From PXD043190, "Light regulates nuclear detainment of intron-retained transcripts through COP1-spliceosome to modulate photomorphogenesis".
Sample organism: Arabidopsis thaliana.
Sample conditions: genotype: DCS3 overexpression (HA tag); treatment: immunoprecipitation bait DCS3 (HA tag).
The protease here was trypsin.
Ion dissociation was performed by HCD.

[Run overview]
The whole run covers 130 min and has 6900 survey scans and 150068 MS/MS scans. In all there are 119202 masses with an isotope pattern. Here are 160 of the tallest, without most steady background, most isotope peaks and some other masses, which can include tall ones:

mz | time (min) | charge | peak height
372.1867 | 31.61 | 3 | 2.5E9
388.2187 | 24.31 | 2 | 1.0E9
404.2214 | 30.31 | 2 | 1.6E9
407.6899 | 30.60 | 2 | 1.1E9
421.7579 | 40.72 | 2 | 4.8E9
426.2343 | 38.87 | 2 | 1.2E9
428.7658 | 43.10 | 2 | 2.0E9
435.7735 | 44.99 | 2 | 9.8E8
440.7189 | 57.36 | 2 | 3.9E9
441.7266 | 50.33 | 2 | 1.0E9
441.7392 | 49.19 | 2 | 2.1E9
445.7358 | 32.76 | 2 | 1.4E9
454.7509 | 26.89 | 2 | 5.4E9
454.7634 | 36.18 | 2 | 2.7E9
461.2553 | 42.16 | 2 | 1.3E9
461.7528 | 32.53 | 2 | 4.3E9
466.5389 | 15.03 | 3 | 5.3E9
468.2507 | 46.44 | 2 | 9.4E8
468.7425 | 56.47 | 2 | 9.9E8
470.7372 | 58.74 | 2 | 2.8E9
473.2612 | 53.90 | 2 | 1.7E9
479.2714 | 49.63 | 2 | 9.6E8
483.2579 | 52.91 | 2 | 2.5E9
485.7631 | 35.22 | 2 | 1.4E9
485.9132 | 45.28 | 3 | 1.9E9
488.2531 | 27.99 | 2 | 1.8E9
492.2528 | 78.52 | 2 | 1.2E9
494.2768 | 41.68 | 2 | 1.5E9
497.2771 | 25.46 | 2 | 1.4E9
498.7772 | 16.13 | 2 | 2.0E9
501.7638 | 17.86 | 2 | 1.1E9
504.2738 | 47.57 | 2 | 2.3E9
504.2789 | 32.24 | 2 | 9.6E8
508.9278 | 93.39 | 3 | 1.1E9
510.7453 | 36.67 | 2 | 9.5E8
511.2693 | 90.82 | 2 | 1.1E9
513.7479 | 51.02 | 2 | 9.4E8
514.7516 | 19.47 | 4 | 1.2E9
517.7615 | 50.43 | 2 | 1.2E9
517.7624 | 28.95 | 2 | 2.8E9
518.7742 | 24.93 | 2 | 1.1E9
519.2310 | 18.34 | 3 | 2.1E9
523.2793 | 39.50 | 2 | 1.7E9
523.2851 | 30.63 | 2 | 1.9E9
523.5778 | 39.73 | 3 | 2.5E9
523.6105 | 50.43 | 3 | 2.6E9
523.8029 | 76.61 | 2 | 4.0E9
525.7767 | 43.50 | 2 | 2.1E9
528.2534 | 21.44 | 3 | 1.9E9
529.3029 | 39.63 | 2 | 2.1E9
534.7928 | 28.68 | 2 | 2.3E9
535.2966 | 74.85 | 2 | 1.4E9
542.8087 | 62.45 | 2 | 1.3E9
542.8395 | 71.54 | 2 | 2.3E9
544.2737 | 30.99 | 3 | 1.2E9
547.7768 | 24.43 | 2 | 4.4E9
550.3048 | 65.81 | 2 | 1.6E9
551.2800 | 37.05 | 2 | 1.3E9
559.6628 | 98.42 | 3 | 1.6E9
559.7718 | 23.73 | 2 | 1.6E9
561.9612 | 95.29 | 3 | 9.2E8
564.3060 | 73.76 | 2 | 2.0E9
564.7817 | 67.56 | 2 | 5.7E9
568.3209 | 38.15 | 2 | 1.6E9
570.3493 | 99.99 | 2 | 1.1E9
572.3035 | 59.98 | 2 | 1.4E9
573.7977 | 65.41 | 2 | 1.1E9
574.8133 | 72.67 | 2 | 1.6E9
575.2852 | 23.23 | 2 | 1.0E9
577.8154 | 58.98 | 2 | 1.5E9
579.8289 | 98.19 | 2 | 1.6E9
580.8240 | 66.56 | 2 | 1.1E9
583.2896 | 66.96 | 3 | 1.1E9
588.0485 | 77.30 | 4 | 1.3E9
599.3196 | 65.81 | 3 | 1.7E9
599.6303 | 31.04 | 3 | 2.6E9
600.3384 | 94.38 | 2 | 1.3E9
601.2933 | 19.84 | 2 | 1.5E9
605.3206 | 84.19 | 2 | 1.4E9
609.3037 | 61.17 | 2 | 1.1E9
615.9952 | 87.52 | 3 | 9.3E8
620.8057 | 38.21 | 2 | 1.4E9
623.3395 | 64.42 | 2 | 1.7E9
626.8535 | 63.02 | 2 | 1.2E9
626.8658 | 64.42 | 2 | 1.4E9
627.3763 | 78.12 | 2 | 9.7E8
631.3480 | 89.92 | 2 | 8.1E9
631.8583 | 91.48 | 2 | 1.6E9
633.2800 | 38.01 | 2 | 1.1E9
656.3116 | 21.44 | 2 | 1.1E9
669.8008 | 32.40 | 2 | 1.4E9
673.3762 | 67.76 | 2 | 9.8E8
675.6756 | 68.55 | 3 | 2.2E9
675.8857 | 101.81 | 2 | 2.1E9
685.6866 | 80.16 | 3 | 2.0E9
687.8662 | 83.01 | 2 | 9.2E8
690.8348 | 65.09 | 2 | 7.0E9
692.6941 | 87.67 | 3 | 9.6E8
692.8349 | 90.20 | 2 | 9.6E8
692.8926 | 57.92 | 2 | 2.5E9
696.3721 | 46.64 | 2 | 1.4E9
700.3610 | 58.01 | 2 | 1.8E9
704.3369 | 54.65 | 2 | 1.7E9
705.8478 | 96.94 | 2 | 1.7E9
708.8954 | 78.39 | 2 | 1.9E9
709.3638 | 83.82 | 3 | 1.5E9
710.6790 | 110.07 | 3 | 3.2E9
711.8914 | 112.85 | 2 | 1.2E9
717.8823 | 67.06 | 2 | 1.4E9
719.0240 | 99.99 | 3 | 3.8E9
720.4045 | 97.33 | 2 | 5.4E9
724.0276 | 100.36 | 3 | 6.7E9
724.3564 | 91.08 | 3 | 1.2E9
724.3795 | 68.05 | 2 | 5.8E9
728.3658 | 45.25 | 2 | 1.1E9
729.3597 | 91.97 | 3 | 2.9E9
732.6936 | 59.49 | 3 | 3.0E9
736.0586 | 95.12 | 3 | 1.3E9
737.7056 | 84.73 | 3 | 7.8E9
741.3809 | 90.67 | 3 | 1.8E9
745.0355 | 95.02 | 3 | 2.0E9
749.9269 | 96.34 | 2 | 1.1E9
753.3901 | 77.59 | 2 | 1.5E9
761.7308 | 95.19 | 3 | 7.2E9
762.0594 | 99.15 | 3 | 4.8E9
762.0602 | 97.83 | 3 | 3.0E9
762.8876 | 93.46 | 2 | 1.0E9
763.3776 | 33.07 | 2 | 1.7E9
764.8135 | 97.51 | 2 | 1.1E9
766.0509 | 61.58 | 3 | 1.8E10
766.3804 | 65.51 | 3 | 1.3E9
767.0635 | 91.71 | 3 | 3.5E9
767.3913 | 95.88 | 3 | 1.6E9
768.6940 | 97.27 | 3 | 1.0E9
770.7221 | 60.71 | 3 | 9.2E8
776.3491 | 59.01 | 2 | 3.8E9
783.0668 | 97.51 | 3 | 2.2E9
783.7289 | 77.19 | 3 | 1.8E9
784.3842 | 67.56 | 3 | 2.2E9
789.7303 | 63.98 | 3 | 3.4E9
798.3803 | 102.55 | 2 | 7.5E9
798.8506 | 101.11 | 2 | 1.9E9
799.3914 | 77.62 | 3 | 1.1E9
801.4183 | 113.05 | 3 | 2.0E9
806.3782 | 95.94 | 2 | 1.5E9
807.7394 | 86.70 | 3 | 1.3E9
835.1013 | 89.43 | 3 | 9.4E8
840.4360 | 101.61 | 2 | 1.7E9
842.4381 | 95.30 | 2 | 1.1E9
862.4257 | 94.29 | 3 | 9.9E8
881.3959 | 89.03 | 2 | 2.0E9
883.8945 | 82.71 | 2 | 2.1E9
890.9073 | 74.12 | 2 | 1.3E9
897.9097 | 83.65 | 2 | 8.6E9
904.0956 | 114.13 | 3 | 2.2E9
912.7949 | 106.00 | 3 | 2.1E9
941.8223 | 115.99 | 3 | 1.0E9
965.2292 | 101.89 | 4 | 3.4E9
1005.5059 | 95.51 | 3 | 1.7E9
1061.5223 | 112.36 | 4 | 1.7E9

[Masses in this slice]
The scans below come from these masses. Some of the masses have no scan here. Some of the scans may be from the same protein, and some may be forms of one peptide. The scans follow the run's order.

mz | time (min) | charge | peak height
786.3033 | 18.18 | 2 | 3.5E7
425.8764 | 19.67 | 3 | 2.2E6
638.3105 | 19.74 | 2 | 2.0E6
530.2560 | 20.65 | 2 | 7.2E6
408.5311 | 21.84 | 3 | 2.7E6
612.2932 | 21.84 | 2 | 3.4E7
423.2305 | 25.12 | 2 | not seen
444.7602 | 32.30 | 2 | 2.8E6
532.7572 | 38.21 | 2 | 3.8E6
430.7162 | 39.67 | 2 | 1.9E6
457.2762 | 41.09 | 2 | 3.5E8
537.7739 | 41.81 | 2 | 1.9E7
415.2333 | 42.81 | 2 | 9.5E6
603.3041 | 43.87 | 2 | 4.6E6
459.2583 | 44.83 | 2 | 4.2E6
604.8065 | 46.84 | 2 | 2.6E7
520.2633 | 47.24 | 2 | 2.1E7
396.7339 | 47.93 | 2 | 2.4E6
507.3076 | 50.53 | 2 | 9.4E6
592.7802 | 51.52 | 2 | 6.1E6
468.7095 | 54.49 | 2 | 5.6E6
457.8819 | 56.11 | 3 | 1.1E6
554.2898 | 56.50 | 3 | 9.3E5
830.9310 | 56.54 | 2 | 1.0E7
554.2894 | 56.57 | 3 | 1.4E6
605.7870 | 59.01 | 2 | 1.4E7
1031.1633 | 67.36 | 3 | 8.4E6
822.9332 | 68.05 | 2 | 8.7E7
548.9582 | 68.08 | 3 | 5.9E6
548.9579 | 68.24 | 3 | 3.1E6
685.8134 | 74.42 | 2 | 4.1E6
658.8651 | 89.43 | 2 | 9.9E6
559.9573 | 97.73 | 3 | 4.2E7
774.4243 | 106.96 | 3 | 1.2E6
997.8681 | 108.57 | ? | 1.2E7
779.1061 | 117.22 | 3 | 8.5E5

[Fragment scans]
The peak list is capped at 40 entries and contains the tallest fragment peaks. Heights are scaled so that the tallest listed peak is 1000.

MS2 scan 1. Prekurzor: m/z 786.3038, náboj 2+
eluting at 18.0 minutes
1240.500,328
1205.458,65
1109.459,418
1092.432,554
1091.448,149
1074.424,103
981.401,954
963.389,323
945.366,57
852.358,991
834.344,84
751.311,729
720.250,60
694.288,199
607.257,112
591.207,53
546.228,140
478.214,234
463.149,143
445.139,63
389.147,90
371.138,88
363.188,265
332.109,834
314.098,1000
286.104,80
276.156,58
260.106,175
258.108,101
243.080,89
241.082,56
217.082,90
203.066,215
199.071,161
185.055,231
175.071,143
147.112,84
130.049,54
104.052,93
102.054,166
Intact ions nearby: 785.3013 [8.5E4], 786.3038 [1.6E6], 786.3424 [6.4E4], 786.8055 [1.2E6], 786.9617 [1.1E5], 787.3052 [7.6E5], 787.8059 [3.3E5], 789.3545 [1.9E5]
Peptide call: DSEMQETGSEDSEK
Match confidence: 99%
Peak annotations:
- 102.054: E immonium
- 104.052: M immonium
- 147.112: y1
- 175.071: a2
- 185.055: b2-H2O
- 199.071: internal SE-H2O
- 203.066: b2
- 217.082: internal SE
- 258.108: internal QE
- 260.106: internal MQ
- 276.156: y2
- 314.098: b3-H2O
- 332.109: b3
- 363.188: y3
- 371.138: internal EMQ-H2O
- 389.147: internal EMQ
- 445.139: b4-H2O
- 463.149: b4
- 478.214: y4
- 546.228: y10-H2O 2+
- 591.207: b5
- 607.257: y5
- 694.288: y6
- 720.250: b6
- 751.311: y7
- 834.344: y8-H2O
- 852.358: y8
- 963.389: y9-H2O
- 981.401: y9
- 1091.448: y10-H2O
- 1092.432: y10-NH3
- 1109.459: y10
- 1240.500: y11

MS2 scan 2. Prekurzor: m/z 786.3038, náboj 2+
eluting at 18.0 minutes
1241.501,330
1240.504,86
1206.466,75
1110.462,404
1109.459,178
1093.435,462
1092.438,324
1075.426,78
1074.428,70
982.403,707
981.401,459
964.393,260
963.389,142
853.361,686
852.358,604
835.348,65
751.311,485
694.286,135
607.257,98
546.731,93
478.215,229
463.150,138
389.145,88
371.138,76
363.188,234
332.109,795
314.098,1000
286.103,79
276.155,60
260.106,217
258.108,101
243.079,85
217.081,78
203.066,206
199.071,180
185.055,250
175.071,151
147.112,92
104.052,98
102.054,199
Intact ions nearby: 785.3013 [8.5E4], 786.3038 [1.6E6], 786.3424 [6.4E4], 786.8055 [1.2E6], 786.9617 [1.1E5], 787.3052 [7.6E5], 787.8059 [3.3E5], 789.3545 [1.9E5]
Same precursor as scan 1 and at about the same time. Shared peaks include that scan's y4, y5, y6, y7, y8, y9, y10 and y11.
Peptide call: DSEMQETGSEDSEK
Match confidence: 99%
Peak annotations:
- 102.054: E immonium
- 104.052: M immonium
- 147.112: y1
- 175.071: a2
- 185.055: b2-H2O
- 199.071: internal SE-H2O
- 203.066: b2
- 217.081: internal SE
- 258.108: internal QE
- 260.106: internal MQ
- 276.155: y2
- 314.098: b3-H2O
- 332.109: b3
- 363.188: y3
- 463.150: b4
- 478.215: y4
- 607.257: y5
- 694.286: y6
- 751.311: y7
- 852.358: y8
- 963.389: y9-H2O
- 981.401: y9
- 1092.438: y10-NH3
- 1109.459: y10
- 1240.504: y11

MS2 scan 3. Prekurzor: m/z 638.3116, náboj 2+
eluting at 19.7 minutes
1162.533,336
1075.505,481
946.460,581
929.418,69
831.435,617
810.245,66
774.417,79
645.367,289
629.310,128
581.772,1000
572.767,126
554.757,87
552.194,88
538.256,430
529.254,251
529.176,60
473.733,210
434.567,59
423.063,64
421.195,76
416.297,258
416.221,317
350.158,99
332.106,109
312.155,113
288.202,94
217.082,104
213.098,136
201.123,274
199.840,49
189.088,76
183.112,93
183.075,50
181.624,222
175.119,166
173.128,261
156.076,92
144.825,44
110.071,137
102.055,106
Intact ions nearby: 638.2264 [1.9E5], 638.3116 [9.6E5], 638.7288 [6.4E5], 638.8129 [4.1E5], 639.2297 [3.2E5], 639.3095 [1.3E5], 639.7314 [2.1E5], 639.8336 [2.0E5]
Peptide call: LSEDGENDKLR
Match confidence: 99%
Peak annotations:
- 102.055: E immonium
- 173.128: a2
- 175.119: y1
- 183.112: b2-H2O
- 189.088: internal SE-CO
- 201.123: b2
- 217.082: internal SE
- 288.202: y2
- 312.155: b3-H2O
- 332.106: internal SED
- 416.221: y7 2+
- 416.297: y3
- 473.733: y8 2+
- 529.254: y9-H2O 2+
- 538.256: y9 2+
- 572.767: y10-H2O 2+
- 581.772: y10 2+
- 629.310: p-H2O 2+
- 645.367: y5
- 774.417: y6
- 831.435: y7
- 946.460: y8
- 1075.505: y9
- 1162.533: y10

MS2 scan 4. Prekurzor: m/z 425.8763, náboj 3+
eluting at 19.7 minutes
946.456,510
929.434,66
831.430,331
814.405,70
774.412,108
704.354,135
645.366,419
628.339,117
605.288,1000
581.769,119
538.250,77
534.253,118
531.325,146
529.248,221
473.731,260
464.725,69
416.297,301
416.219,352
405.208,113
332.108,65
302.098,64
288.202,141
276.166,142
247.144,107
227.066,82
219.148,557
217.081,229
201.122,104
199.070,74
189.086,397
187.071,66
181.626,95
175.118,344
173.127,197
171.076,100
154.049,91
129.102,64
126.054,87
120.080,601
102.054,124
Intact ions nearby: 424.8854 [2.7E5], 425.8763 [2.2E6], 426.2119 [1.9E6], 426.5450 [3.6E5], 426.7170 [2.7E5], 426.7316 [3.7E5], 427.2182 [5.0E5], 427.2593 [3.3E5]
The same neutral mass as scan 3, in a different charge state and at about the same time. The peaks in common include that scan's y5, y6, y7, y7 2+, y8, y8 2+, y9 2+ and y10 2+.
Peptide call: LSEDGENDKLR
Match confidence: 99%
Peak annotations:
- 102.054: E immonium
- 173.127: a2
- 175.118: y1
- 187.071: internal GE
- 189.086: internal SE-CO
- 199.070: internal SE-H2O
- 201.122: b2
- 217.081: internal SE
- 288.202: y2
- 302.098: internal EDG
- 332.108: internal SED
- 416.219: y7 2+
- 416.297: y3
- 464.725: y8-H2O 2+
- 473.731: y8 2+
- 529.248: y9-H2O 2+
- 531.325: y4
- 538.250: y9 2+
- 581.769: y10 2+
- 628.339: y5-NH3
- 645.366: y5
- 774.412: y6
- 814.405: y7-NH3
- 831.430: y7
- 929.434: y8-NH3
- 946.456: y8

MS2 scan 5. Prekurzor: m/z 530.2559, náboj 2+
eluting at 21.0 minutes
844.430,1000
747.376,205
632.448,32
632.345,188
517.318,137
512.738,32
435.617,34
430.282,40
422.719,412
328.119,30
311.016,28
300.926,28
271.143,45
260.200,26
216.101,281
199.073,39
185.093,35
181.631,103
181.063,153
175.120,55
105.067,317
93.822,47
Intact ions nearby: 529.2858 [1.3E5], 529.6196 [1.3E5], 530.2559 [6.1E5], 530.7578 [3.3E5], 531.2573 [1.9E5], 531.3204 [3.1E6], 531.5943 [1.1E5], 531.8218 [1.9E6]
Peptide call: SQPDDSAALR
Match confidence: 99%
Peak annotations:
- 175.120: y1
- 199.073: b2-NH3
- 216.101: b2
- 328.119: internal PDD
- 422.719: y8 2+
- 430.282: y4
- 517.318: y5
- 632.345: y6
- 747.376: y7
- 844.430: y8

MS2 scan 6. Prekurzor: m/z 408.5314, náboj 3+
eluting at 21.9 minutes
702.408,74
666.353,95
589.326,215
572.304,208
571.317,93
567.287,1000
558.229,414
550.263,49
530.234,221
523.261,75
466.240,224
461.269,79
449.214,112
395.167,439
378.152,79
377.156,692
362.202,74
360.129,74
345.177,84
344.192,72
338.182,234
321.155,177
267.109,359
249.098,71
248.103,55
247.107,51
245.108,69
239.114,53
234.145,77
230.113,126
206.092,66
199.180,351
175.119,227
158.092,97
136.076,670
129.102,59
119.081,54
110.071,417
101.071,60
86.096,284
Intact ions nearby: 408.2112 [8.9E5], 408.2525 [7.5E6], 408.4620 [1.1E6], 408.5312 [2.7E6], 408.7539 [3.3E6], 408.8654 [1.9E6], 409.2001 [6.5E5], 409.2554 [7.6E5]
Peptide call: HEQYVTQYR
Match confidence: 99%
Peak annotations:
- 101.071: Q immonium
- 110.071: H immonium
- 136.076: Y immonium
- 158.092: y1-NH3
- 175.119: y1
- 230.113: internal TQ
- 239.114: a2
- 249.098: b2-H2O
- 267.109: b2
- 321.155: y2-NH3
- 338.182: y2
- 377.156: b3-H2O
- 395.167: b3
- 449.214: y3-NH3
- 466.240: y3
- 530.234: a4
- 550.263: y4-NH3
- 558.229: b4
- 567.287: y4
- 666.353: y5

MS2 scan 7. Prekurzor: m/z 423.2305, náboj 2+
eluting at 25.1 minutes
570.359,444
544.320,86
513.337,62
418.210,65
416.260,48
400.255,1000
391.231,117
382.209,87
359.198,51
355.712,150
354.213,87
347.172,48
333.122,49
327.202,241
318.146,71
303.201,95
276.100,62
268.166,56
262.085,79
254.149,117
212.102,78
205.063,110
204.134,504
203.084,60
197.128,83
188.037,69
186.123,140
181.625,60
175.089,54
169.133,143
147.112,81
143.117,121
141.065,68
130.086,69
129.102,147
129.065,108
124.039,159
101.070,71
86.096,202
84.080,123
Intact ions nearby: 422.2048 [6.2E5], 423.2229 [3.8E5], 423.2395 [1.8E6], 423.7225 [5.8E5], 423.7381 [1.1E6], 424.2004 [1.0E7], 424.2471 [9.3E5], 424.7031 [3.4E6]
Peptide call: AGM[Oxidation]GLPVGK
Match confidence: 99%
Peak annotations:
- 84.080: K-NH3 immonium
- 86.096: L/I immonium
- 101.070: a2
- 129.065: b2
- 129.102: y1-H2O
- 130.086: y1-NH3
- 147.112: y1
- 169.133: internal PV-CO
- 186.123: y2-H2O
- 197.128: internal PV
- 204.134: y2
- 205.063: internal GM[Oxidation]
- 212.102: b3-CH4SO
- 254.149: internal PVG
- 262.085: internal GM[Oxidation]G
- 268.166: internal GLP
- 276.100: b3
- 303.201: y3
- 318.146: internal M[Oxidation]GL
- 327.202: y7-CH4SO 2+
- 333.122: b4
- 359.198: y7 2+
- 382.209: b5-CH4SO
- 391.231: p-CH4SO 2+
- 400.255: y4
- 513.337: y5
- 570.359: y6

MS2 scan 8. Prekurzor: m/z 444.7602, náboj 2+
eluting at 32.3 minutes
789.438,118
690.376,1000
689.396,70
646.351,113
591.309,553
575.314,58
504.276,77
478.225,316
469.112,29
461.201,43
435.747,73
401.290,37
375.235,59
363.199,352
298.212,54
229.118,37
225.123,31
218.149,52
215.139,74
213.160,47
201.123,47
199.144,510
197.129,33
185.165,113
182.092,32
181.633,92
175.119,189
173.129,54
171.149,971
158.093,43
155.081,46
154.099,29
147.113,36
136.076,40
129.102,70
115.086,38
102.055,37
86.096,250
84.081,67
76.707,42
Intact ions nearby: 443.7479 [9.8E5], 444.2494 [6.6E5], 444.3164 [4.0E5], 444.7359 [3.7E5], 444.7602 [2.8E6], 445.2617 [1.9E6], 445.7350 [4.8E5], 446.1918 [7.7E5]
Peptide call: VVVLDSTR
Match confidence: 98%
Peak annotations:
- 86.096: L/I immonium
- 158.093: y1-NH3
- 171.149: a2
- 175.119: y1
- 185.165: internal VL-CO
- 199.144: b2
- 201.123: internal LD-CO
- 213.160: internal VL
- 229.118: internal LD
- 298.212: b3
- 363.199: y3
- 461.201: y4-NH3
- 478.225: y4
- 591.309: y5
- 690.376: y6

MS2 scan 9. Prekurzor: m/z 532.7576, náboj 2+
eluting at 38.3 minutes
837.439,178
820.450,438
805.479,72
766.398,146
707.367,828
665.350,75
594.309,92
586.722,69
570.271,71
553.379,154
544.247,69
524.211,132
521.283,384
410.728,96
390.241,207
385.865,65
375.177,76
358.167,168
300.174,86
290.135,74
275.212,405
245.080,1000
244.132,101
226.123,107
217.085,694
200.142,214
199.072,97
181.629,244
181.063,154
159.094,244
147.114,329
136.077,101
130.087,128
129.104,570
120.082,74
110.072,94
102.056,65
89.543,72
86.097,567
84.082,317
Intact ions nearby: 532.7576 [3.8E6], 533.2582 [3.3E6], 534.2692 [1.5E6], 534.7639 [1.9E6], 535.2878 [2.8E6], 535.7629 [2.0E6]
Peptide call: DELWMDKK
Match confidence: 99%
Peak annotations:
- 84.082: K-NH3 immonium
- 86.097: L/I immonium
- 102.056: E immonium
- 129.104: y1-H2O
- 130.087: y1-NH3
- 147.114: y1
- 159.094: W immonium
- 217.085: a2
- 244.132: internal DK
- 245.080: b2
- 275.212: y2
- 300.174: internal LW
- 358.167: b3
- 375.177: internal MDK
- 390.241: y3
- 410.728: y6 2+
- 521.283: y4
- 544.247: b4
- 707.367: y5
- 820.450: y6
Probable co-eluting peptide: NLATASNFAR (2+), giving y5 594.309, y6 665.350, y7 766.398, y8 837.439

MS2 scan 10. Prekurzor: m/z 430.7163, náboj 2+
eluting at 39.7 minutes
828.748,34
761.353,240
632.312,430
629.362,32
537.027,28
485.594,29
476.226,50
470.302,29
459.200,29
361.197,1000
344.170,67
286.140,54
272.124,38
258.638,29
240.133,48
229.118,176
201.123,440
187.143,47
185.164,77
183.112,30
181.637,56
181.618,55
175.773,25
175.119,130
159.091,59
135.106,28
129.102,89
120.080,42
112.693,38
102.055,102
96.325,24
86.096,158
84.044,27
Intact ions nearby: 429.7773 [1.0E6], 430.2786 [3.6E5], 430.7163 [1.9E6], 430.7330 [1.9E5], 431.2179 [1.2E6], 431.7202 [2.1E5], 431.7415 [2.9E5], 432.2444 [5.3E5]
Peptide call: VEGVDWR
Match confidence: 99%
Peak annotations:
- 84.044: E-H2O immonium
- 102.055: E immonium
- 159.091: W immonium
- 175.119: y1
- 201.123: a2
- 229.118: b2
- 272.124: internal GVD
- 286.140: b3
- 344.170: y2-NH3
- 361.197: y2
- 459.200: y3-NH3
- 476.226: y3
- 632.312: y5
- 761.353: y6

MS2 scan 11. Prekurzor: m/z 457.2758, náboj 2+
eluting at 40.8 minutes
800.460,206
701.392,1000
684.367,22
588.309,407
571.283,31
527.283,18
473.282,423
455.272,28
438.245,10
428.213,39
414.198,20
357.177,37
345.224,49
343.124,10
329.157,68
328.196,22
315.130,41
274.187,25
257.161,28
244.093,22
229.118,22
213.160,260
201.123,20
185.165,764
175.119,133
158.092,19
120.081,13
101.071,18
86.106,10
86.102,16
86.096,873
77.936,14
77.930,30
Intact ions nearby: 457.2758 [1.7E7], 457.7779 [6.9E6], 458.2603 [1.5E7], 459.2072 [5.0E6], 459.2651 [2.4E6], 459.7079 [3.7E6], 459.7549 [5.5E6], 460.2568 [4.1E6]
Peptide call: LVIENAVR
Match confidence: 95%
Peak annotations:
- 86.096: L/I immonium
- 158.092: y1-NH3
- 175.119: y1
- 185.165: a2
- 213.160: b2
- 244.093: internal EN
- 257.161: y2-NH3
- 274.187: y2
- 315.130: internal ENA
- 328.196: y3-NH3
- 345.224: y3
- 357.177: internal IEN
- 414.198: internal ENAV
- 428.213: internal IENA
- 571.283: y5-NH3
- 588.309: y5
- 684.367: y6-NH3
- 701.392: y6
- 800.460: y7

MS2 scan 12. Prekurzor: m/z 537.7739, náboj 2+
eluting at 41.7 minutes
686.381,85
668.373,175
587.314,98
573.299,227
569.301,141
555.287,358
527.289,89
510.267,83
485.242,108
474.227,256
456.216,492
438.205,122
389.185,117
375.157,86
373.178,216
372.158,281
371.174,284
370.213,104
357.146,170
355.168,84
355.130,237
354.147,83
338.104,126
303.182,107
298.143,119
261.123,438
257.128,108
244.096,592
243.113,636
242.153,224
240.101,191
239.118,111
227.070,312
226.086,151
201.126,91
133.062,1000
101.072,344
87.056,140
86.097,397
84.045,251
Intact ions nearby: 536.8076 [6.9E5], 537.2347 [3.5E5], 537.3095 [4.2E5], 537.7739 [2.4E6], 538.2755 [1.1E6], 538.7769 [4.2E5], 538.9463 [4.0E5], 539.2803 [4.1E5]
Peptide call: VGTDTVLQQN
Match confidence: 99%
Peak annotations:
- 84.045: Q-NH3 immonium
- 86.097: L/I immonium
- 87.056: N immonium
- 101.072: Q immonium
- 133.062: y1
- 201.126: internal TV
- 242.153: internal LQ
- 243.113: y2-H2O
- 244.096: y2-NH3
- 257.128: internal QQ
- 261.123: y2
- 355.168: b4-H2O
- 370.213: internal LQQ
- 371.174: y3-H2O
- 372.158: y3-NH3
- 373.178: b4
- 375.157: internal GTDT
- 389.185: y3
- 456.216: b5-H2O
- 474.227: b5
- 485.242: y4-NH3
- 555.287: b6-H2O
- 573.299: b6
- 668.373: b7-H2O
- 686.381: b7

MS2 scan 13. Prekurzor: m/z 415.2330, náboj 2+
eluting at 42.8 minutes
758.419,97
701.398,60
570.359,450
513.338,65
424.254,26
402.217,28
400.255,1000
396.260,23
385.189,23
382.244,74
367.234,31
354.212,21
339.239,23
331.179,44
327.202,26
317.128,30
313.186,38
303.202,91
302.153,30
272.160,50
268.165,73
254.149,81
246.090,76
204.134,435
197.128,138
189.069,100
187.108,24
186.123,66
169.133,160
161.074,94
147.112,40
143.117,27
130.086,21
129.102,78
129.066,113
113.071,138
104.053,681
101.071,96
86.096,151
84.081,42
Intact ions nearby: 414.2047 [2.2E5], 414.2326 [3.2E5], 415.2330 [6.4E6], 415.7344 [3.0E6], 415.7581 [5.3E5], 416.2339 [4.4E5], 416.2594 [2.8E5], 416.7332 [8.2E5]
Against scan 7, the neutral mass is about 16.00 Da lighter. The peaks in common include that scan's b2, y1, y2, y3, y4, y5 and y6. Moved by the same mass: that scan's b4 to 317.128.
Peptide call: AGMGLPVGK
Match confidence: 99%
Peak annotations:
- 84.081: K-NH3 immonium
- 86.096: L/I immonium
- 101.071: a2
- 104.053: M immonium
- 129.066: b2
- 129.102: y1-H2O
- 130.086: y1-NH3
- 147.112: y1
- 161.074: internal GM-CO
- 169.133: internal PV-CO
- 186.123: y2-H2O
- 187.108: y2-NH3
- 189.069: internal GM
- 197.128: internal PV
- 204.134: y2
- 246.090: internal GMG
- 254.149: internal PVG
- 268.165: internal GLP
- 302.153: internal MGL
- 303.202: y3
- 317.128: b4
- 367.234: internal GLPV
- 382.244: y4-H2O
- 400.255: y4
- 513.338: y5
- 570.359: y6
- 701.398: y7
- 758.419: y8

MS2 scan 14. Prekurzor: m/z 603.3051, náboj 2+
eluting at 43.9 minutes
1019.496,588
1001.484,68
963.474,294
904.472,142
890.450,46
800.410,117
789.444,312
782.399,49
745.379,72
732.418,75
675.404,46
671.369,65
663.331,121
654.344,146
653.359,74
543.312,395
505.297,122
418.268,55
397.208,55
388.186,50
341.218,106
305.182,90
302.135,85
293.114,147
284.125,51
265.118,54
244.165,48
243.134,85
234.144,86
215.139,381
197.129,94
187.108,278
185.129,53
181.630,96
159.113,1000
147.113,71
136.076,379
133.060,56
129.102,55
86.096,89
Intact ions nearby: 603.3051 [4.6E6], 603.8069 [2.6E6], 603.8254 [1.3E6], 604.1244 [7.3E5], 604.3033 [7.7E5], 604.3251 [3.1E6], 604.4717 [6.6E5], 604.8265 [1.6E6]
Peptide call: SVDDGGGLSLASK
Match confidence: 99%
Peak annotations:
- 86.096: L/I immonium
- 129.102: y1-H2O
- 147.113: y1
- 159.113: a2
- 185.129: internal LA
- 187.108: b2
- 234.144: y2
- 284.125: b3-H2O
- 302.135: b3
- 305.182: y3
- 418.268: y4
- 505.297: y5
- 675.404: y7
- 732.418: y8
- 789.444: y9
- 904.472: y10
- 1001.484: y11-H2O
- 1019.496: y11

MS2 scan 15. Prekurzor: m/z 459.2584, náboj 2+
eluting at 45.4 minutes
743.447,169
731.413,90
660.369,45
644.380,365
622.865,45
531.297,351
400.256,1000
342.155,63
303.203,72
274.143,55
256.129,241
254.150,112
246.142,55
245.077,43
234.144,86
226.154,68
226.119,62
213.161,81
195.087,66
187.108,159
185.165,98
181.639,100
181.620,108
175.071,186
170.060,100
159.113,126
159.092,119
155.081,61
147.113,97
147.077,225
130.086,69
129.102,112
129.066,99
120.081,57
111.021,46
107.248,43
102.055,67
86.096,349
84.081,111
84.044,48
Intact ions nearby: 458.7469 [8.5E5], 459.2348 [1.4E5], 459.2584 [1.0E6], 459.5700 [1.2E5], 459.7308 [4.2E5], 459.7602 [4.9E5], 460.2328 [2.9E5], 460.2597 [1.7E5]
Peptide call: SSVLMPGVK
Match confidence: 99%
Peak annotations:
- 84.081: K-NH3 immonium
- 86.096: L/I immonium
- 129.102: y1-H2O
- 130.086: y1-NH3
- 147.077: a2
- 147.113: y1
- 155.081: internal PG
- 159.113: internal SV-CO
- 175.071: b2
- 185.165: internal VL-CO
- 187.108: internal SV
- 213.161: internal VL
- 246.142: a3
- 254.150: internal PGV
- 256.129: b3-H2O
- 274.143: b3
- 303.203: y3
- 400.256: y4
- 531.297: y5
- 644.380: y6
- 743.447: y7

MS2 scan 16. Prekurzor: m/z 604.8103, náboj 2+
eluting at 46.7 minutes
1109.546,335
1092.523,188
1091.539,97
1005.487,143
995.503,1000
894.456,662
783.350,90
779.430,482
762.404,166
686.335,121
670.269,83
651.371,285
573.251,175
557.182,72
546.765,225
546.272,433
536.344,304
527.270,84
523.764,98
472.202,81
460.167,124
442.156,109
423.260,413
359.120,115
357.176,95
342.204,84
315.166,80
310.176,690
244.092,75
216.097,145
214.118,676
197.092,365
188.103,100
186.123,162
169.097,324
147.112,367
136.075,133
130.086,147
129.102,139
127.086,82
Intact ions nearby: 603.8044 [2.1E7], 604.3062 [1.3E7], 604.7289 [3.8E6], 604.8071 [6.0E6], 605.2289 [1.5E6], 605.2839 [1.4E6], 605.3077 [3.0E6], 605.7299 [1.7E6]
Peptide call: VNTDQDLLYK
Match confidence: 99%
Peak annotations:
- 129.102: y1-H2O
- 130.086: y1-NH3
- 136.075: Y immonium
- 147.112: y1
- 186.123: a2
- 188.103: internal NT-CO
- 197.092: b2-NH3
- 214.118: b2
- 216.097: internal NT
- 244.092: internal DQ
- 310.176: y2
- 315.166: b3
- 342.204: internal DLL
- 357.176: internal QDL
- 359.120: internal DQD
- 423.260: y3
- 460.167: internal TDQD
- 472.202: internal DQDL
- 536.344: y4
- 546.272: y9-H2O 2+
- 546.765: y9-NH3 2+
- 651.371: y5
- 762.404: y6-NH3
- 779.430: y6
- 894.456: y7
- 995.503: y8
- 1091.539: y9-H2O
- 1092.523: y9-NH3
- 1109.546: y9

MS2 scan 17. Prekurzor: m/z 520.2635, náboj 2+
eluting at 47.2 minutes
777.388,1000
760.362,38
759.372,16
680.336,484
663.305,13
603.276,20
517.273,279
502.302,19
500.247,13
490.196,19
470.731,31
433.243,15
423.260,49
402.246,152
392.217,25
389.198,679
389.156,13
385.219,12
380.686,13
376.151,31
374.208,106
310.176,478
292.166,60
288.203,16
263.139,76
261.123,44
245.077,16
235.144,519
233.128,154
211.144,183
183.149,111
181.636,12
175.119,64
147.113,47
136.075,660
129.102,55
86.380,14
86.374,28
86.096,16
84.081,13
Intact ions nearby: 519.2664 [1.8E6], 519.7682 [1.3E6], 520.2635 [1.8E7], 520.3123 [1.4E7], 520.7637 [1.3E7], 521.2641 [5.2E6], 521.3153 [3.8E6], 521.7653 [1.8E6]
Peptide call: VYPYDNLR
Match confidence: 99%
Peak annotations:
- 86.096: L/I immonium
- 136.075: Y immonium
- 175.119: y1
- 233.128: internal YP-CO
- 235.144: a2
- 261.123: internal YP
- 263.139: b2
- 288.203: y2
- 376.151: internal PYD
- 380.686: y6-NH3 2+
- 385.219: y3-NH3
- 389.198: y6 2+
- 402.246: y3
- 470.731: y7 2+
- 490.196: internal PYDN
- 500.247: y4-NH3
- 517.273: y4
- 603.276: internal PYDNL
- 663.305: y5-NH3
- 680.336: y5
- 759.372: y6-H2O
- 760.362: y6-NH3
- 777.388: y6

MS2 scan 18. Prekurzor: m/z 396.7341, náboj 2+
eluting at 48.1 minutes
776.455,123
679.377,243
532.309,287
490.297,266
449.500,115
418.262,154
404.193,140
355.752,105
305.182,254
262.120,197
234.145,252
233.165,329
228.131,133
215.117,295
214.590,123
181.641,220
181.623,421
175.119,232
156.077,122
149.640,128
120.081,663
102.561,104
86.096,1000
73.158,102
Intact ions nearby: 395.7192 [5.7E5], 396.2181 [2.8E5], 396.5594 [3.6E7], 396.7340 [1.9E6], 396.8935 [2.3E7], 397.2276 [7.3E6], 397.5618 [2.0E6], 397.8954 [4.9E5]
Peptide call: LFNLASK
Match confidence: 90%
Peak annotations:
- 86.096: L/I immonium
- 120.081: F immonium
- 233.165: a2
- 234.145: y2
- 262.120: internal FN
- 305.182: y3
- 418.262: y4
- 532.309: y5
- 679.377: y6

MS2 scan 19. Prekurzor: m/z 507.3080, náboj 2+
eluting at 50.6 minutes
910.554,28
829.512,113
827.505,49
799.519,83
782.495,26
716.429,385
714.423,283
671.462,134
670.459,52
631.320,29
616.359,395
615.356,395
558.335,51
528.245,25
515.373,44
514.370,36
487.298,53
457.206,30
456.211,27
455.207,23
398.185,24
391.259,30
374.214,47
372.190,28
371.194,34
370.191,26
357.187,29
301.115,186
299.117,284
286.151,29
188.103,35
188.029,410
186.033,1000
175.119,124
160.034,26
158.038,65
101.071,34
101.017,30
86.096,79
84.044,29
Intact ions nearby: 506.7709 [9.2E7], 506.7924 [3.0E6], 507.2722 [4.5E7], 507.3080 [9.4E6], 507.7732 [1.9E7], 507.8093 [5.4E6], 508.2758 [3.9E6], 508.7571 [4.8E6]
Peptide call: SVIVIQAQR
Match confidence: 85%
Peak annotations:
- 84.044: Q-NH3 immonium
- 86.096: L/I immonium
- 101.071: Q immonium
- 175.119: y1
- 286.151: y2-NH3
- 357.187: y3-NH3
- 374.214: y3
- 615.356: y5
- 714.423: y6
- 827.505: y7

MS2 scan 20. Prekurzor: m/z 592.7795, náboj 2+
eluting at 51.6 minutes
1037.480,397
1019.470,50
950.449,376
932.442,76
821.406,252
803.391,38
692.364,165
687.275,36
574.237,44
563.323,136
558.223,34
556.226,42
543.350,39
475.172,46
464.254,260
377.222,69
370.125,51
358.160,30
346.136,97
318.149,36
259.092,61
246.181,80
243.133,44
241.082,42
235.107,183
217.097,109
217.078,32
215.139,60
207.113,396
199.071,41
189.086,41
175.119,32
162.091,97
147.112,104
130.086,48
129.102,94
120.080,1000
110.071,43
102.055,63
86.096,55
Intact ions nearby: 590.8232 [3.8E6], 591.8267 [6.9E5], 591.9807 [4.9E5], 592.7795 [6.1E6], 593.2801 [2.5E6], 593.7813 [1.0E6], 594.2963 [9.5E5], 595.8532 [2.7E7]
Peptide call: FSEEEVSMVK
Match confidence: 99%
Peak annotations:
- 102.055: E immonium
- 120.080: F immonium
- 129.102: y1-H2O
- 130.086: y1-NH3
- 147.112: y1
- 207.113: a2
- 217.097: b2-H2O
- 235.107: b2
- 241.082: internal EE-H2O
- 246.181: y2
- 259.092: internal EE
- 318.149: internal VSM
- 346.136: b3-H2O
- 358.160: internal EEV
- 377.222: y3
- 464.254: y4
- 563.323: y5
- 692.364: y6
- 803.391: y7-H2O
- 821.406: y7
- 932.442: y8-H2O
- 950.449: y8
- 1019.470: y9-H2O
- 1037.480: y9

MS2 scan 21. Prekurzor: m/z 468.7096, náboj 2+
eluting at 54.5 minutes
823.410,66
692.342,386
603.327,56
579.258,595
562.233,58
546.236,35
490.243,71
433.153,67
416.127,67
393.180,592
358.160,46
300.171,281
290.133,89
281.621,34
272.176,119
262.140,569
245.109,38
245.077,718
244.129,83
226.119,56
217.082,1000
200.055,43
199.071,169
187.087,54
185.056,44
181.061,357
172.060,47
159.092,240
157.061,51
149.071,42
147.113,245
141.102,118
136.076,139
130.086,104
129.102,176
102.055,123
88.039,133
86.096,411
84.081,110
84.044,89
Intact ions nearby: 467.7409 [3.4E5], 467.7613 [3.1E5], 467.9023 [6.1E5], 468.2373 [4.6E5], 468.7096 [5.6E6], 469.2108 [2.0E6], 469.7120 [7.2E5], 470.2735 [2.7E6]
Relative to scan 9, the neutral mass is about 128.10 Da lighter. Shared peaks include scan 9's b2, b3 and y1. Moved by the same mass: scan 9's y3 to 262.140 (y2 here), y4 to 393.180 (y3 here), y5 to 579.258 (y4 here), y6 to 692.342 (y5 here).
Peptide call: DELWMDK
Match confidence: 85%
Peak annotations:
- 84.044: E-H2O immonium
- 84.081: K-NH3 immonium
- 86.096: L/I immonium
- 88.039: a1
- 102.055: E immonium
- 129.102: y1-H2O
- 130.086: y1-NH3
- 147.113: y1
- 159.092: W immonium
- 217.082: a2
- 244.129: y2-H2O
- 245.077: b2
- 262.140: y2
- 272.176: internal LW-CO
- 281.621: y4-NH3 2+
- 290.133: y4 2+
- 300.171: internal LW
- 358.160: b3
- 393.180: y3
- 433.153: internal WMD
- 546.236: internal LWMD
- 562.233: y4-NH3
- 579.258: y4
- 692.342: y5

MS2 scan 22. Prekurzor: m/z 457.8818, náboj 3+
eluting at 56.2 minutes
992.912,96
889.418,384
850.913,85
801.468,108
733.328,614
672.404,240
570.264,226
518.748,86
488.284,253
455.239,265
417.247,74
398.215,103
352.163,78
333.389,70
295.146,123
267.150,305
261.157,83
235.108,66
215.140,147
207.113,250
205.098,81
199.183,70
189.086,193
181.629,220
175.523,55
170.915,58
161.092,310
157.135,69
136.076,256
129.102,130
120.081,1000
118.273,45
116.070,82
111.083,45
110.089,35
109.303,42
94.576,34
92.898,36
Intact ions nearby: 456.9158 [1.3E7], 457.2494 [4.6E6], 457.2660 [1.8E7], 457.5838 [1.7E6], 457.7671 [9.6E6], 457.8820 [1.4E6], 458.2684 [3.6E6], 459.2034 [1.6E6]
Peptide call: TSFFGVYDGHGGK
Match confidence: 99%
Peak annotations:
- 120.081: F immonium
- 129.102: y1-H2O
- 136.076: Y immonium
- 161.092: a2
- 189.086: b2
- 205.098: internal FG
- 207.113: internal SF-CO
- 235.108: internal SF
- 261.157: y3
- 267.150: internal FF-CO
- 295.146: internal FF
- 398.215: y4
- 455.239: y5
- 518.748: y10 2+
- 570.264: y6
- 733.328: y7
- 889.418: y9

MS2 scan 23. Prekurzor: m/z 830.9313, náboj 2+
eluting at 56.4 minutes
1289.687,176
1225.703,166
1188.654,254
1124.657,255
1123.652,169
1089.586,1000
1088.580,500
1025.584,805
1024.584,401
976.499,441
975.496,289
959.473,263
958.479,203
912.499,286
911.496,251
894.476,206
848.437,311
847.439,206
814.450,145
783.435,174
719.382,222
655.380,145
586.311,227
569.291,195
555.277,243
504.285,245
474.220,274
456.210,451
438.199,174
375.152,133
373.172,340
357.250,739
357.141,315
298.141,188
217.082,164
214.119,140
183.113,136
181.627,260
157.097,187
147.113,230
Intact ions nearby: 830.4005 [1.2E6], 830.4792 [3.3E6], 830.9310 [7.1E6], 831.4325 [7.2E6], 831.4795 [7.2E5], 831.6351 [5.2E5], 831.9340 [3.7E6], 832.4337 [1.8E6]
Compared with scan 12, the neutral mass is about 586.31 Da heavier. Shared peaks include that scan's b4 and b5. Moved by the same mass: scan 12's y1 to 719.382 (y6 here), y2 to 847.439 (y7 here), y3 to 975.496 (y8 here).
Peptide call: VGTDTVLQQNTM[Oxidation]PLK
Match confidence: 99%
Peak annotations:
- 147.113: y1
- 157.097: b2
- 357.250: y3
- 373.172: b4
- 375.152: internal GTDT
- 456.210: b5-H2O
- 474.220: b5
- 504.285: y4
- 555.277: b6-H2O
- 655.380: y6-CH4SO
- 719.382: y6
- 783.435: y7-CH4SO
- 847.439: y7
- 911.496: y8-CH4SO
- 912.499: y8-CH4SO isotope
- 975.496: y8
- 1024.584: y9-CH4SO
- 1088.580: y9
- 1123.652: y10-CH4SO

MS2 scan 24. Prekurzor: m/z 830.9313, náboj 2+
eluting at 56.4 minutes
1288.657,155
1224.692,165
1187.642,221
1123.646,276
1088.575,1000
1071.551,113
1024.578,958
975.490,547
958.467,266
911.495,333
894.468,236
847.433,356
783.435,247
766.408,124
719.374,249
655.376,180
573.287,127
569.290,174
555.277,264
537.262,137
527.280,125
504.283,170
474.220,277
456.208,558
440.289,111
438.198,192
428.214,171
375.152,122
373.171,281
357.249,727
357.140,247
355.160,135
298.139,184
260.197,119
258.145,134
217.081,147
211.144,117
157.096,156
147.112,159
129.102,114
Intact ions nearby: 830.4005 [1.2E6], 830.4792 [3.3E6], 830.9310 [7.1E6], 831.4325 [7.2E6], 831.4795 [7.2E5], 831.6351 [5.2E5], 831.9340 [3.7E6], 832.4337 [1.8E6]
The same precursor as scan 23 and at about the same time. The peaks in common include that scan's b5, y1, y3, y4, y6, y7, y8 and y9.
Peptide call: VGTDTVLQQNTM[Oxidation]PLK
Match confidence: 99%
Peak annotations:
- 129.102: a2
- 147.112: y1
- 157.096: b2
- 211.144: internal PL
- 217.081: internal TD
- 258.145: b3
- 260.197: y2
- 355.160: b4-H2O
- 357.249: y3
- 373.171: b4
- 375.152: internal GTDT
- 440.289: y4-CH4SO
- 456.208: b5-H2O
- 474.220: b5
- 504.283: y4
- 555.277: b6-H2O
- 573.287: b6
- 655.376: y6-CH4SO
- 719.374: y6
- 783.435: y7-CH4SO
- 847.433: y7
- 911.495: y8-CH4SO
- 958.467: y8-NH3
- 975.490: y8
- 1024.578: y9-CH4SO
- 1071.551: y9-NH3
- 1088.575: y9
- 1123.646: y10-CH4SO
- 1187.642: y10
- 1224.692: y11-CH4SO

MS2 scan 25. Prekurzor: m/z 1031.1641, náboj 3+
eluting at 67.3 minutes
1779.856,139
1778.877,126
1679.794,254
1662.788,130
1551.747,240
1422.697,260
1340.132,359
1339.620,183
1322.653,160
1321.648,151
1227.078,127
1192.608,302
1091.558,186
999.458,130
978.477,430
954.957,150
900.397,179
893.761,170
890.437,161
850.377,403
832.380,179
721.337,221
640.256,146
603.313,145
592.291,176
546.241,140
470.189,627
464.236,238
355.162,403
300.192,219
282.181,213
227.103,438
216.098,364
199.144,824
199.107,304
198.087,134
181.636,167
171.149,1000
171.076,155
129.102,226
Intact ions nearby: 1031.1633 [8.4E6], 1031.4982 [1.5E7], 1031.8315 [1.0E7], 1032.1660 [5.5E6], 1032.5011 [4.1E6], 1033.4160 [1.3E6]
Peptide call: VVTNPEQDSTLEVQETETLKEEQSTEK
Match confidence: 99%
Peak annotations:
- 129.102: y1-H2O
- 171.149: a2
- 198.087: internal TN-H2O
- 199.107: internal PE-CO
- 199.144: b2
- 216.098: internal TN
- 227.103: internal PE
- 282.181: b3-H2O
- 300.192: b3
- 355.162: internal PEQ
- 464.236: y4
- 470.189: internal PEQD
- 592.291: y5
- 721.337: y6
- 832.380: y7-H2O
- 850.377: y7
- 978.477: y8
- 1091.558: y9
- 1192.608: y10
- 1321.648: y11
- 1322.653: y11 isotope
- 1339.620: y23 2+
- 1340.132: y23 2+ isotope
- 1422.697: y12
- 1551.747: y13
- 1662.788: y14-NH3
- 1679.794: y14
- 1778.877: y15

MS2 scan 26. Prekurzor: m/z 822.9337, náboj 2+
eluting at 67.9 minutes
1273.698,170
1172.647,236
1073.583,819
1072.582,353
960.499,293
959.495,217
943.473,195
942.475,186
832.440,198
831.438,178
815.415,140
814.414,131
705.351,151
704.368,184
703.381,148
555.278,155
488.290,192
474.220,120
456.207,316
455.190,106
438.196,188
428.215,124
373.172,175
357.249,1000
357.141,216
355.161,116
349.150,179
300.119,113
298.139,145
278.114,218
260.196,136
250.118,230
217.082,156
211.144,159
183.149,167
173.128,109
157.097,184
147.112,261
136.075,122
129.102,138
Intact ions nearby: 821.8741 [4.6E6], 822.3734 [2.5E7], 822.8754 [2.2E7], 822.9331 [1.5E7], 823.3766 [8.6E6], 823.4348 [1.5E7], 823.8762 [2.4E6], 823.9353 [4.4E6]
Relative to scan 23, this peptide measures about 16.00 Da lighter. Shared peaks include scan 23's b2, b4, b5, y1 and y3. Moved by the same mass: scan 23's y4 to 488.290, y6 to 703.381, y7 to 831.438, y8 to 959.495, y9 to 1072.582.
Peptide call: VGTDTVLQQNTMPLK
Match confidence: 99%
Peak annotations:
- 129.102: a2
- 147.112: y1
- 157.097: b2
- 183.149: internal PL-CO
- 211.144: internal PL
- 217.082: internal TD
- 260.196: y2
- 355.161: b4-H2O
- 357.249: y3
- 373.172: b4
- 456.207: b5-H2O
- 474.220: b5
- 488.290: y4
- 555.278: b6-H2O
- 703.381: y6
- 814.414: p-NH3 2+
- 831.438: y7
- 959.495: y8
- 1072.582: y9

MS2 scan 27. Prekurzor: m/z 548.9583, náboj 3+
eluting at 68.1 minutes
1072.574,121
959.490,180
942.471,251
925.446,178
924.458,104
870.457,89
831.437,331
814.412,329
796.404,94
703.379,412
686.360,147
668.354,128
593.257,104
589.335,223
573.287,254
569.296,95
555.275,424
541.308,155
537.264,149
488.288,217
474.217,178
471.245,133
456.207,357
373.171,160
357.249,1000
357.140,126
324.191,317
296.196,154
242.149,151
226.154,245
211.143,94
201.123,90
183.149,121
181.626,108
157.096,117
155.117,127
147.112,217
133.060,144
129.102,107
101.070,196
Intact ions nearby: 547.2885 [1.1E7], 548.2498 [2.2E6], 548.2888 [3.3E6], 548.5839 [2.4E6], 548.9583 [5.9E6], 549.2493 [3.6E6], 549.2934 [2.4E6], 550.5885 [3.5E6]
Same neutral mass as scan 26, at another charge and at about the same time. Recurring here: scan 26's b5, y1, y3, y4, y6, y7, y8 and y9.
Peptide call: VGTDTVLQQNTMPLK
Match confidence: 99%
Peak annotations:
- 101.070: Q immonium
- 129.102: a2
- 147.112: y1
- 157.096: b2
- 183.149: internal PL-CO
- 201.123: internal TV
- 211.143: internal PL
- 242.149: internal LQ
- 357.249: y3
- 373.171: b4
- 456.207: b5-H2O
- 471.245: y8-H2O 2+
- 474.217: b5
- 488.288: y4
- 555.275: b6-H2O
- 573.287: b6
- 589.335: y5
- 668.354: b7-H2O
- 686.360: b7
- 703.379: y6
- 814.412: y7-NH3
- 831.437: y7
- 925.446: b9-NH3
- 959.490: y8
- 1072.574: y9

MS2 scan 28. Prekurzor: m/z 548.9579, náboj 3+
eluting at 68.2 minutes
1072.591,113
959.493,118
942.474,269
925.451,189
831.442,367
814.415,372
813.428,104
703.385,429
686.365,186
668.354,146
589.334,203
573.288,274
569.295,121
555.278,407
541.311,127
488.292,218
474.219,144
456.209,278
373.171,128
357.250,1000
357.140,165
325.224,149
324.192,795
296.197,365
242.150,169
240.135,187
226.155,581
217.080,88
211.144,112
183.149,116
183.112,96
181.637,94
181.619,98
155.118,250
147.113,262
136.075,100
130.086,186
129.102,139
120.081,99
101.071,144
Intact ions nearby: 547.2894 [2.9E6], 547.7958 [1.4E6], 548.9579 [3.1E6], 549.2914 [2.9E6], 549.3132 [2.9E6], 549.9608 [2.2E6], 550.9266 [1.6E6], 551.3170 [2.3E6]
Same neutral mass as scan 26, in a different charge state and at about the same time. Recurring here: that scan's b5, y1, y3, y4, y6, y7, y8 and y9.
Peptide call: VGTDTVLQQNTMPLK
Match confidence: 99%
Peak annotations:
- 101.071: Q immonium
- 129.102: a2
- 130.086: y1-NH3
- 147.113: y1
- 183.149: internal PL-CO
- 211.144: internal PL
- 217.080: internal TD
- 240.135: b3-H2O
- 242.150: internal LQ
- 357.250: y3
- 373.171: b4
- 456.209: b5-H2O
- 474.219: b5
- 488.292: y4
- 555.278: b6-H2O
- 573.288: b6
- 589.334: y5
- 668.354: b7-H2O
- 686.365: b7
- 703.385: y6
- 813.428: y7-H2O
- 814.415: b8
- 831.442: y7
- 925.451: b9-NH3
- 942.474: b9
- 959.493: y8
- 1072.591: y9

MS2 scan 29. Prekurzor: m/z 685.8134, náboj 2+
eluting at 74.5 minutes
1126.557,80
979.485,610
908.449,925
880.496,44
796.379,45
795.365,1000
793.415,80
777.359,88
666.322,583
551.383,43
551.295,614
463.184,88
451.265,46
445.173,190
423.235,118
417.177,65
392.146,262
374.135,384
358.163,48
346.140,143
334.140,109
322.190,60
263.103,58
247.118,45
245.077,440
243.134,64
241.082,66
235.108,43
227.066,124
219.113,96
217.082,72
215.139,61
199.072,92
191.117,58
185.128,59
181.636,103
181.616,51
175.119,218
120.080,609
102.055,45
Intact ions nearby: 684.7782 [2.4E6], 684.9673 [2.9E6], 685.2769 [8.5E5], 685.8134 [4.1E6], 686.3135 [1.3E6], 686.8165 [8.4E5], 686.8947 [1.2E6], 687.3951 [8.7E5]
Peptide call: EDFALEDGATFR
Match confidence: 99%
Peak annotations:
- 102.055: a1
- 120.080: F immonium
- 175.119: y1
- 185.128: internal AL
- 191.117: internal FA-CO
- 215.139: internal LE-CO
- 217.082: a2
- 219.113: internal FA
- 227.066: b2-H2O
- 235.108: internal DF-CO
- 243.134: internal LE
- 245.077: b2
- 263.103: internal DF
- 322.190: y2
- 334.140: internal DFA
- 358.163: internal LED
- 374.135: b3-H2O
- 392.146: b3
- 423.235: y3
- 445.173: b4-H2O
- 463.184: b4
- 551.295: y5
- 666.322: y6
- 777.359: y7-H2O
- 795.365: y7
- 908.449: y8
- 979.485: y9
- 1126.557: y10

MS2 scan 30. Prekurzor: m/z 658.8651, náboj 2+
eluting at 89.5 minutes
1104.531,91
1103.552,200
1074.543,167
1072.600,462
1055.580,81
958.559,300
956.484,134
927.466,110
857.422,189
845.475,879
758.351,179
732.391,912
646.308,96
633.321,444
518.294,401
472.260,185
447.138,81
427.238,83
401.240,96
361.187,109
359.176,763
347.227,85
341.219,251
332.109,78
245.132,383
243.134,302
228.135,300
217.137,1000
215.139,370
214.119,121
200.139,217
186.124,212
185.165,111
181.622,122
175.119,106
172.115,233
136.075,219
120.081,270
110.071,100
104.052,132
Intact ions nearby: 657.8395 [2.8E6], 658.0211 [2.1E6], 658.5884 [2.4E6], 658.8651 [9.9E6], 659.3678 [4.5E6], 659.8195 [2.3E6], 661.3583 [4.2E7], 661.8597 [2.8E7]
Peptide call: MLNLLVDGNSLK
Match confidence: 99%
Peak annotations:
- 104.052: M immonium
- 200.139: internal LN-CO
- 217.137: a2
- 228.135: internal LN
- 245.132: b2
- 341.219: internal LNL
- 347.227: y3
- 359.176: b3
- 472.260: b4
- 518.294: y5
- 633.321: y6
- 732.391: y7
- 845.475: y8
- 958.559: y9
- 1055.580: y10-NH3
- 1072.600: y10

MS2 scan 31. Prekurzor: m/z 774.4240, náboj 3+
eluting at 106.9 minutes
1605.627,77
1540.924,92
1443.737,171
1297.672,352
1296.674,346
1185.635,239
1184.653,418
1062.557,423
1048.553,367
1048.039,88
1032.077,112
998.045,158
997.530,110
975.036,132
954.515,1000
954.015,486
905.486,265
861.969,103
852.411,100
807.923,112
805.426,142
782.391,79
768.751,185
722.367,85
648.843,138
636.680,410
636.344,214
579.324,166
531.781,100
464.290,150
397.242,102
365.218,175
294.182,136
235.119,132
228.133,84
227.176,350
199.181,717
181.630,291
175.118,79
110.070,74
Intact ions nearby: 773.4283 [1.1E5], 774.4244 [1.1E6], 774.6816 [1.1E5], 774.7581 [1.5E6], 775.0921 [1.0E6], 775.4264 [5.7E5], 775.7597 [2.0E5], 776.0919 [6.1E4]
Peptide call: LITSPPVAVFPHPLASDLSFGR
Match confidence: 90%
Peak annotations:
- 110.070: H immonium
- 175.118: y1
- 199.181: a2
- 227.176: b2
- 235.119: internal PH
- 294.182: internal PPV
- 365.218: internal PPVA
- 397.242: b4-H2O
- 464.290: internal PPVAV
- 531.781: y10 2+
- 579.324: y5
- 648.843: y12 2+
- 722.367: y13 2+
- 768.751: p-NH3 3+
- 852.411: y8
- 905.486: y17 2+
- 954.015: y18 2+
- 954.515: y18 2+ isotope
- 997.530: y19 2+
- 1048.039: y20 2+
- 1062.557: y10
- 1296.674: y12
- 1297.672: y12 isotope
- 1443.737: y13

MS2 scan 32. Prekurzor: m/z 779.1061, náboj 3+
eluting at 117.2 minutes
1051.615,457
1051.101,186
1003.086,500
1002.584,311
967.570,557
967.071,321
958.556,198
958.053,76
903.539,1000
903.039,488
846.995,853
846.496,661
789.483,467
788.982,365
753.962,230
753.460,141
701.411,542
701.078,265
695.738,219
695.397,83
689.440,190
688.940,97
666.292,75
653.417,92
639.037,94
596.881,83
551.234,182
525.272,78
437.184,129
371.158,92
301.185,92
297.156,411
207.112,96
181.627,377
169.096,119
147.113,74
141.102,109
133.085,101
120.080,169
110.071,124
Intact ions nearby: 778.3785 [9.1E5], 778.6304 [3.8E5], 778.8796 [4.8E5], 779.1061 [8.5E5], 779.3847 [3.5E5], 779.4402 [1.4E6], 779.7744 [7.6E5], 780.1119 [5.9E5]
Peptide call: unknown

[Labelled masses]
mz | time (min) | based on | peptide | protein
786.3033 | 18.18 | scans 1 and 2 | DSEMQETGSEDSEK | hypothetical protein (A0A178UFH3)
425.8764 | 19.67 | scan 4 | LSEDGENDKLR | PPC4-2
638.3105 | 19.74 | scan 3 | LSEDGENDKLR | PPC4-2
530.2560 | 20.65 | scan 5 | SQPDDSAALR | MEE40
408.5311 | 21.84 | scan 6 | HEQYVTQYR | hypothetical protein (A0A178UFH3)
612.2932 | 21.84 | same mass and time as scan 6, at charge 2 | HEQYVTQYR | hypothetical protein (A0A178UFH3)
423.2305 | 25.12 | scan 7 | AGM[Oxidation]GLPVGK | At5g47570
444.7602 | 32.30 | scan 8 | VVVLDSTR | ER membrane protein complex subunit 1 (A0A7G2FBW7)
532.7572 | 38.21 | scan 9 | DELWMDKK | hypothetical protein (A0A178UFH3)
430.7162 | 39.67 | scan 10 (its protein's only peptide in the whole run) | VEGVDWR | NUP43 (rests on one peptide)
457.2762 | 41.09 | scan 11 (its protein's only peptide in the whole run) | LVIENAVR | UGT76B1 (rests on one peptide)
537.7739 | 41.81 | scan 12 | VGTDTVLQQN | hypothetical protein (A0A178UFH3)
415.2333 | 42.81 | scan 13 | AGMGLPVGK | At5g47570
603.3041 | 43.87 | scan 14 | SVDDGGGLSLASK | VPS54
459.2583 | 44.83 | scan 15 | SSVLMPGVK | TPP2
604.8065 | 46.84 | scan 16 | VNTDQDLLYK | ER membrane protein complex subunit 1 (A0A7G2FBW7)
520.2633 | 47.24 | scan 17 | VYPYDNLR | At5g47570
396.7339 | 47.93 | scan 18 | LFNLASK | MEE40 (or a close relative)
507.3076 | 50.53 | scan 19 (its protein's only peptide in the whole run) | SVIVIQAQR | RECG1 (rests on one peptide)
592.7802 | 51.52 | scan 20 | FSEEEVSMVK | MEE40
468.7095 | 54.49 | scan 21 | DELWMDK | hypothetical protein (A0A178UFH3)
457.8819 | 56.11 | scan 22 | TSFFGVYDGHGGK | PPC4-2
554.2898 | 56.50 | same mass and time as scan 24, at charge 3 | VGTDTVLQQNTM[Oxidation]PLK | hypothetical protein (A0A178UFH3)
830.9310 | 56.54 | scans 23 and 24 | VGTDTVLQQNTM[Oxidation]PLK | hypothetical protein (A0A178UFH3)
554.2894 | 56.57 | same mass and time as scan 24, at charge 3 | VGTDTVLQQNTM[Oxidation]PLK | hypothetical protein (A0A178UFH3)
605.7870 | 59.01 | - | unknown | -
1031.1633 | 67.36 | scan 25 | VVTNPEQDSTLEVQETETLKEEQSTEK | ndhM
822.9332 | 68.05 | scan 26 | VGTDTVLQQNTMPLK | hypothetical protein (A0A178UFH3)
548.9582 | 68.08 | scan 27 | VGTDTVLQQNTMPLK | hypothetical protein (A0A178UFH3)
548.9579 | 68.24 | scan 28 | VGTDTVLQQNTMPLK | hypothetical protein (A0A178UFH3)
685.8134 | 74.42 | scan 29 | EDFALEDGATFR | VPS54
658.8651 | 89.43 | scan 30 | MLNLLVDGNSLK | MEE40
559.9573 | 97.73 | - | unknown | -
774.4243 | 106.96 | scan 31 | LITSPPVAVFPHPLASDLSFGR | ceramide glucosyltransferase (A0A7G2EAA4)
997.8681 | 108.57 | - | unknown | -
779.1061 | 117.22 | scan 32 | unknown | -

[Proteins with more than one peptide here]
- Scans 1, 2, 6, 9, 12, 21, 23, 24, 26, 27 and 28: 6 peptides of hypothetical protein (At5g08320, A0A178UFH3). These scans cover residues 34-41, 67-75, 84-98 and 105-118 of its 150 residues.
- Scans 3, 4 and 22: 2 peptides of Probable protein phosphatase 2C 21 (PPC4-2, O81716). These scans cover residues 13-23 and 50-62 of its 355 residues.
- Scans 5, 18, 20 and 30: 4 peptides of Pentatricopeptide repeat-containing protein At3g53700, chloroplastic (MEE40, Q9LFF1). These scans cover residues 59-75, 160-171 and 714-723 of its 754 residues. 1 of the peptides could also come from a close relative.
- Scans 7, 13 and 17: 2 peptides of NADH dehydrogenase [ubiquinone] 1 beta subcomplex subunit 8, mitochondrial (At5g47570, Q9FGK0). These scans cover residues 31-39 and 111-118 of its 125 residues.
- Scans 8 and 16: 2 peptides of ER membrane protein complex subunit 1 (AT9943_LOCUS18901, A0A7G2FBW7). These scans cover residues 788-795 and 1246-1255 of its 1533 residues.
- Scans 14 and 29: 2 peptides of Vacuolar protein sorting-associated protein 54, chloroplastic (VPS54, F4JT76). These scans cover residues 153-164 and 439-451 of its 1034 residues.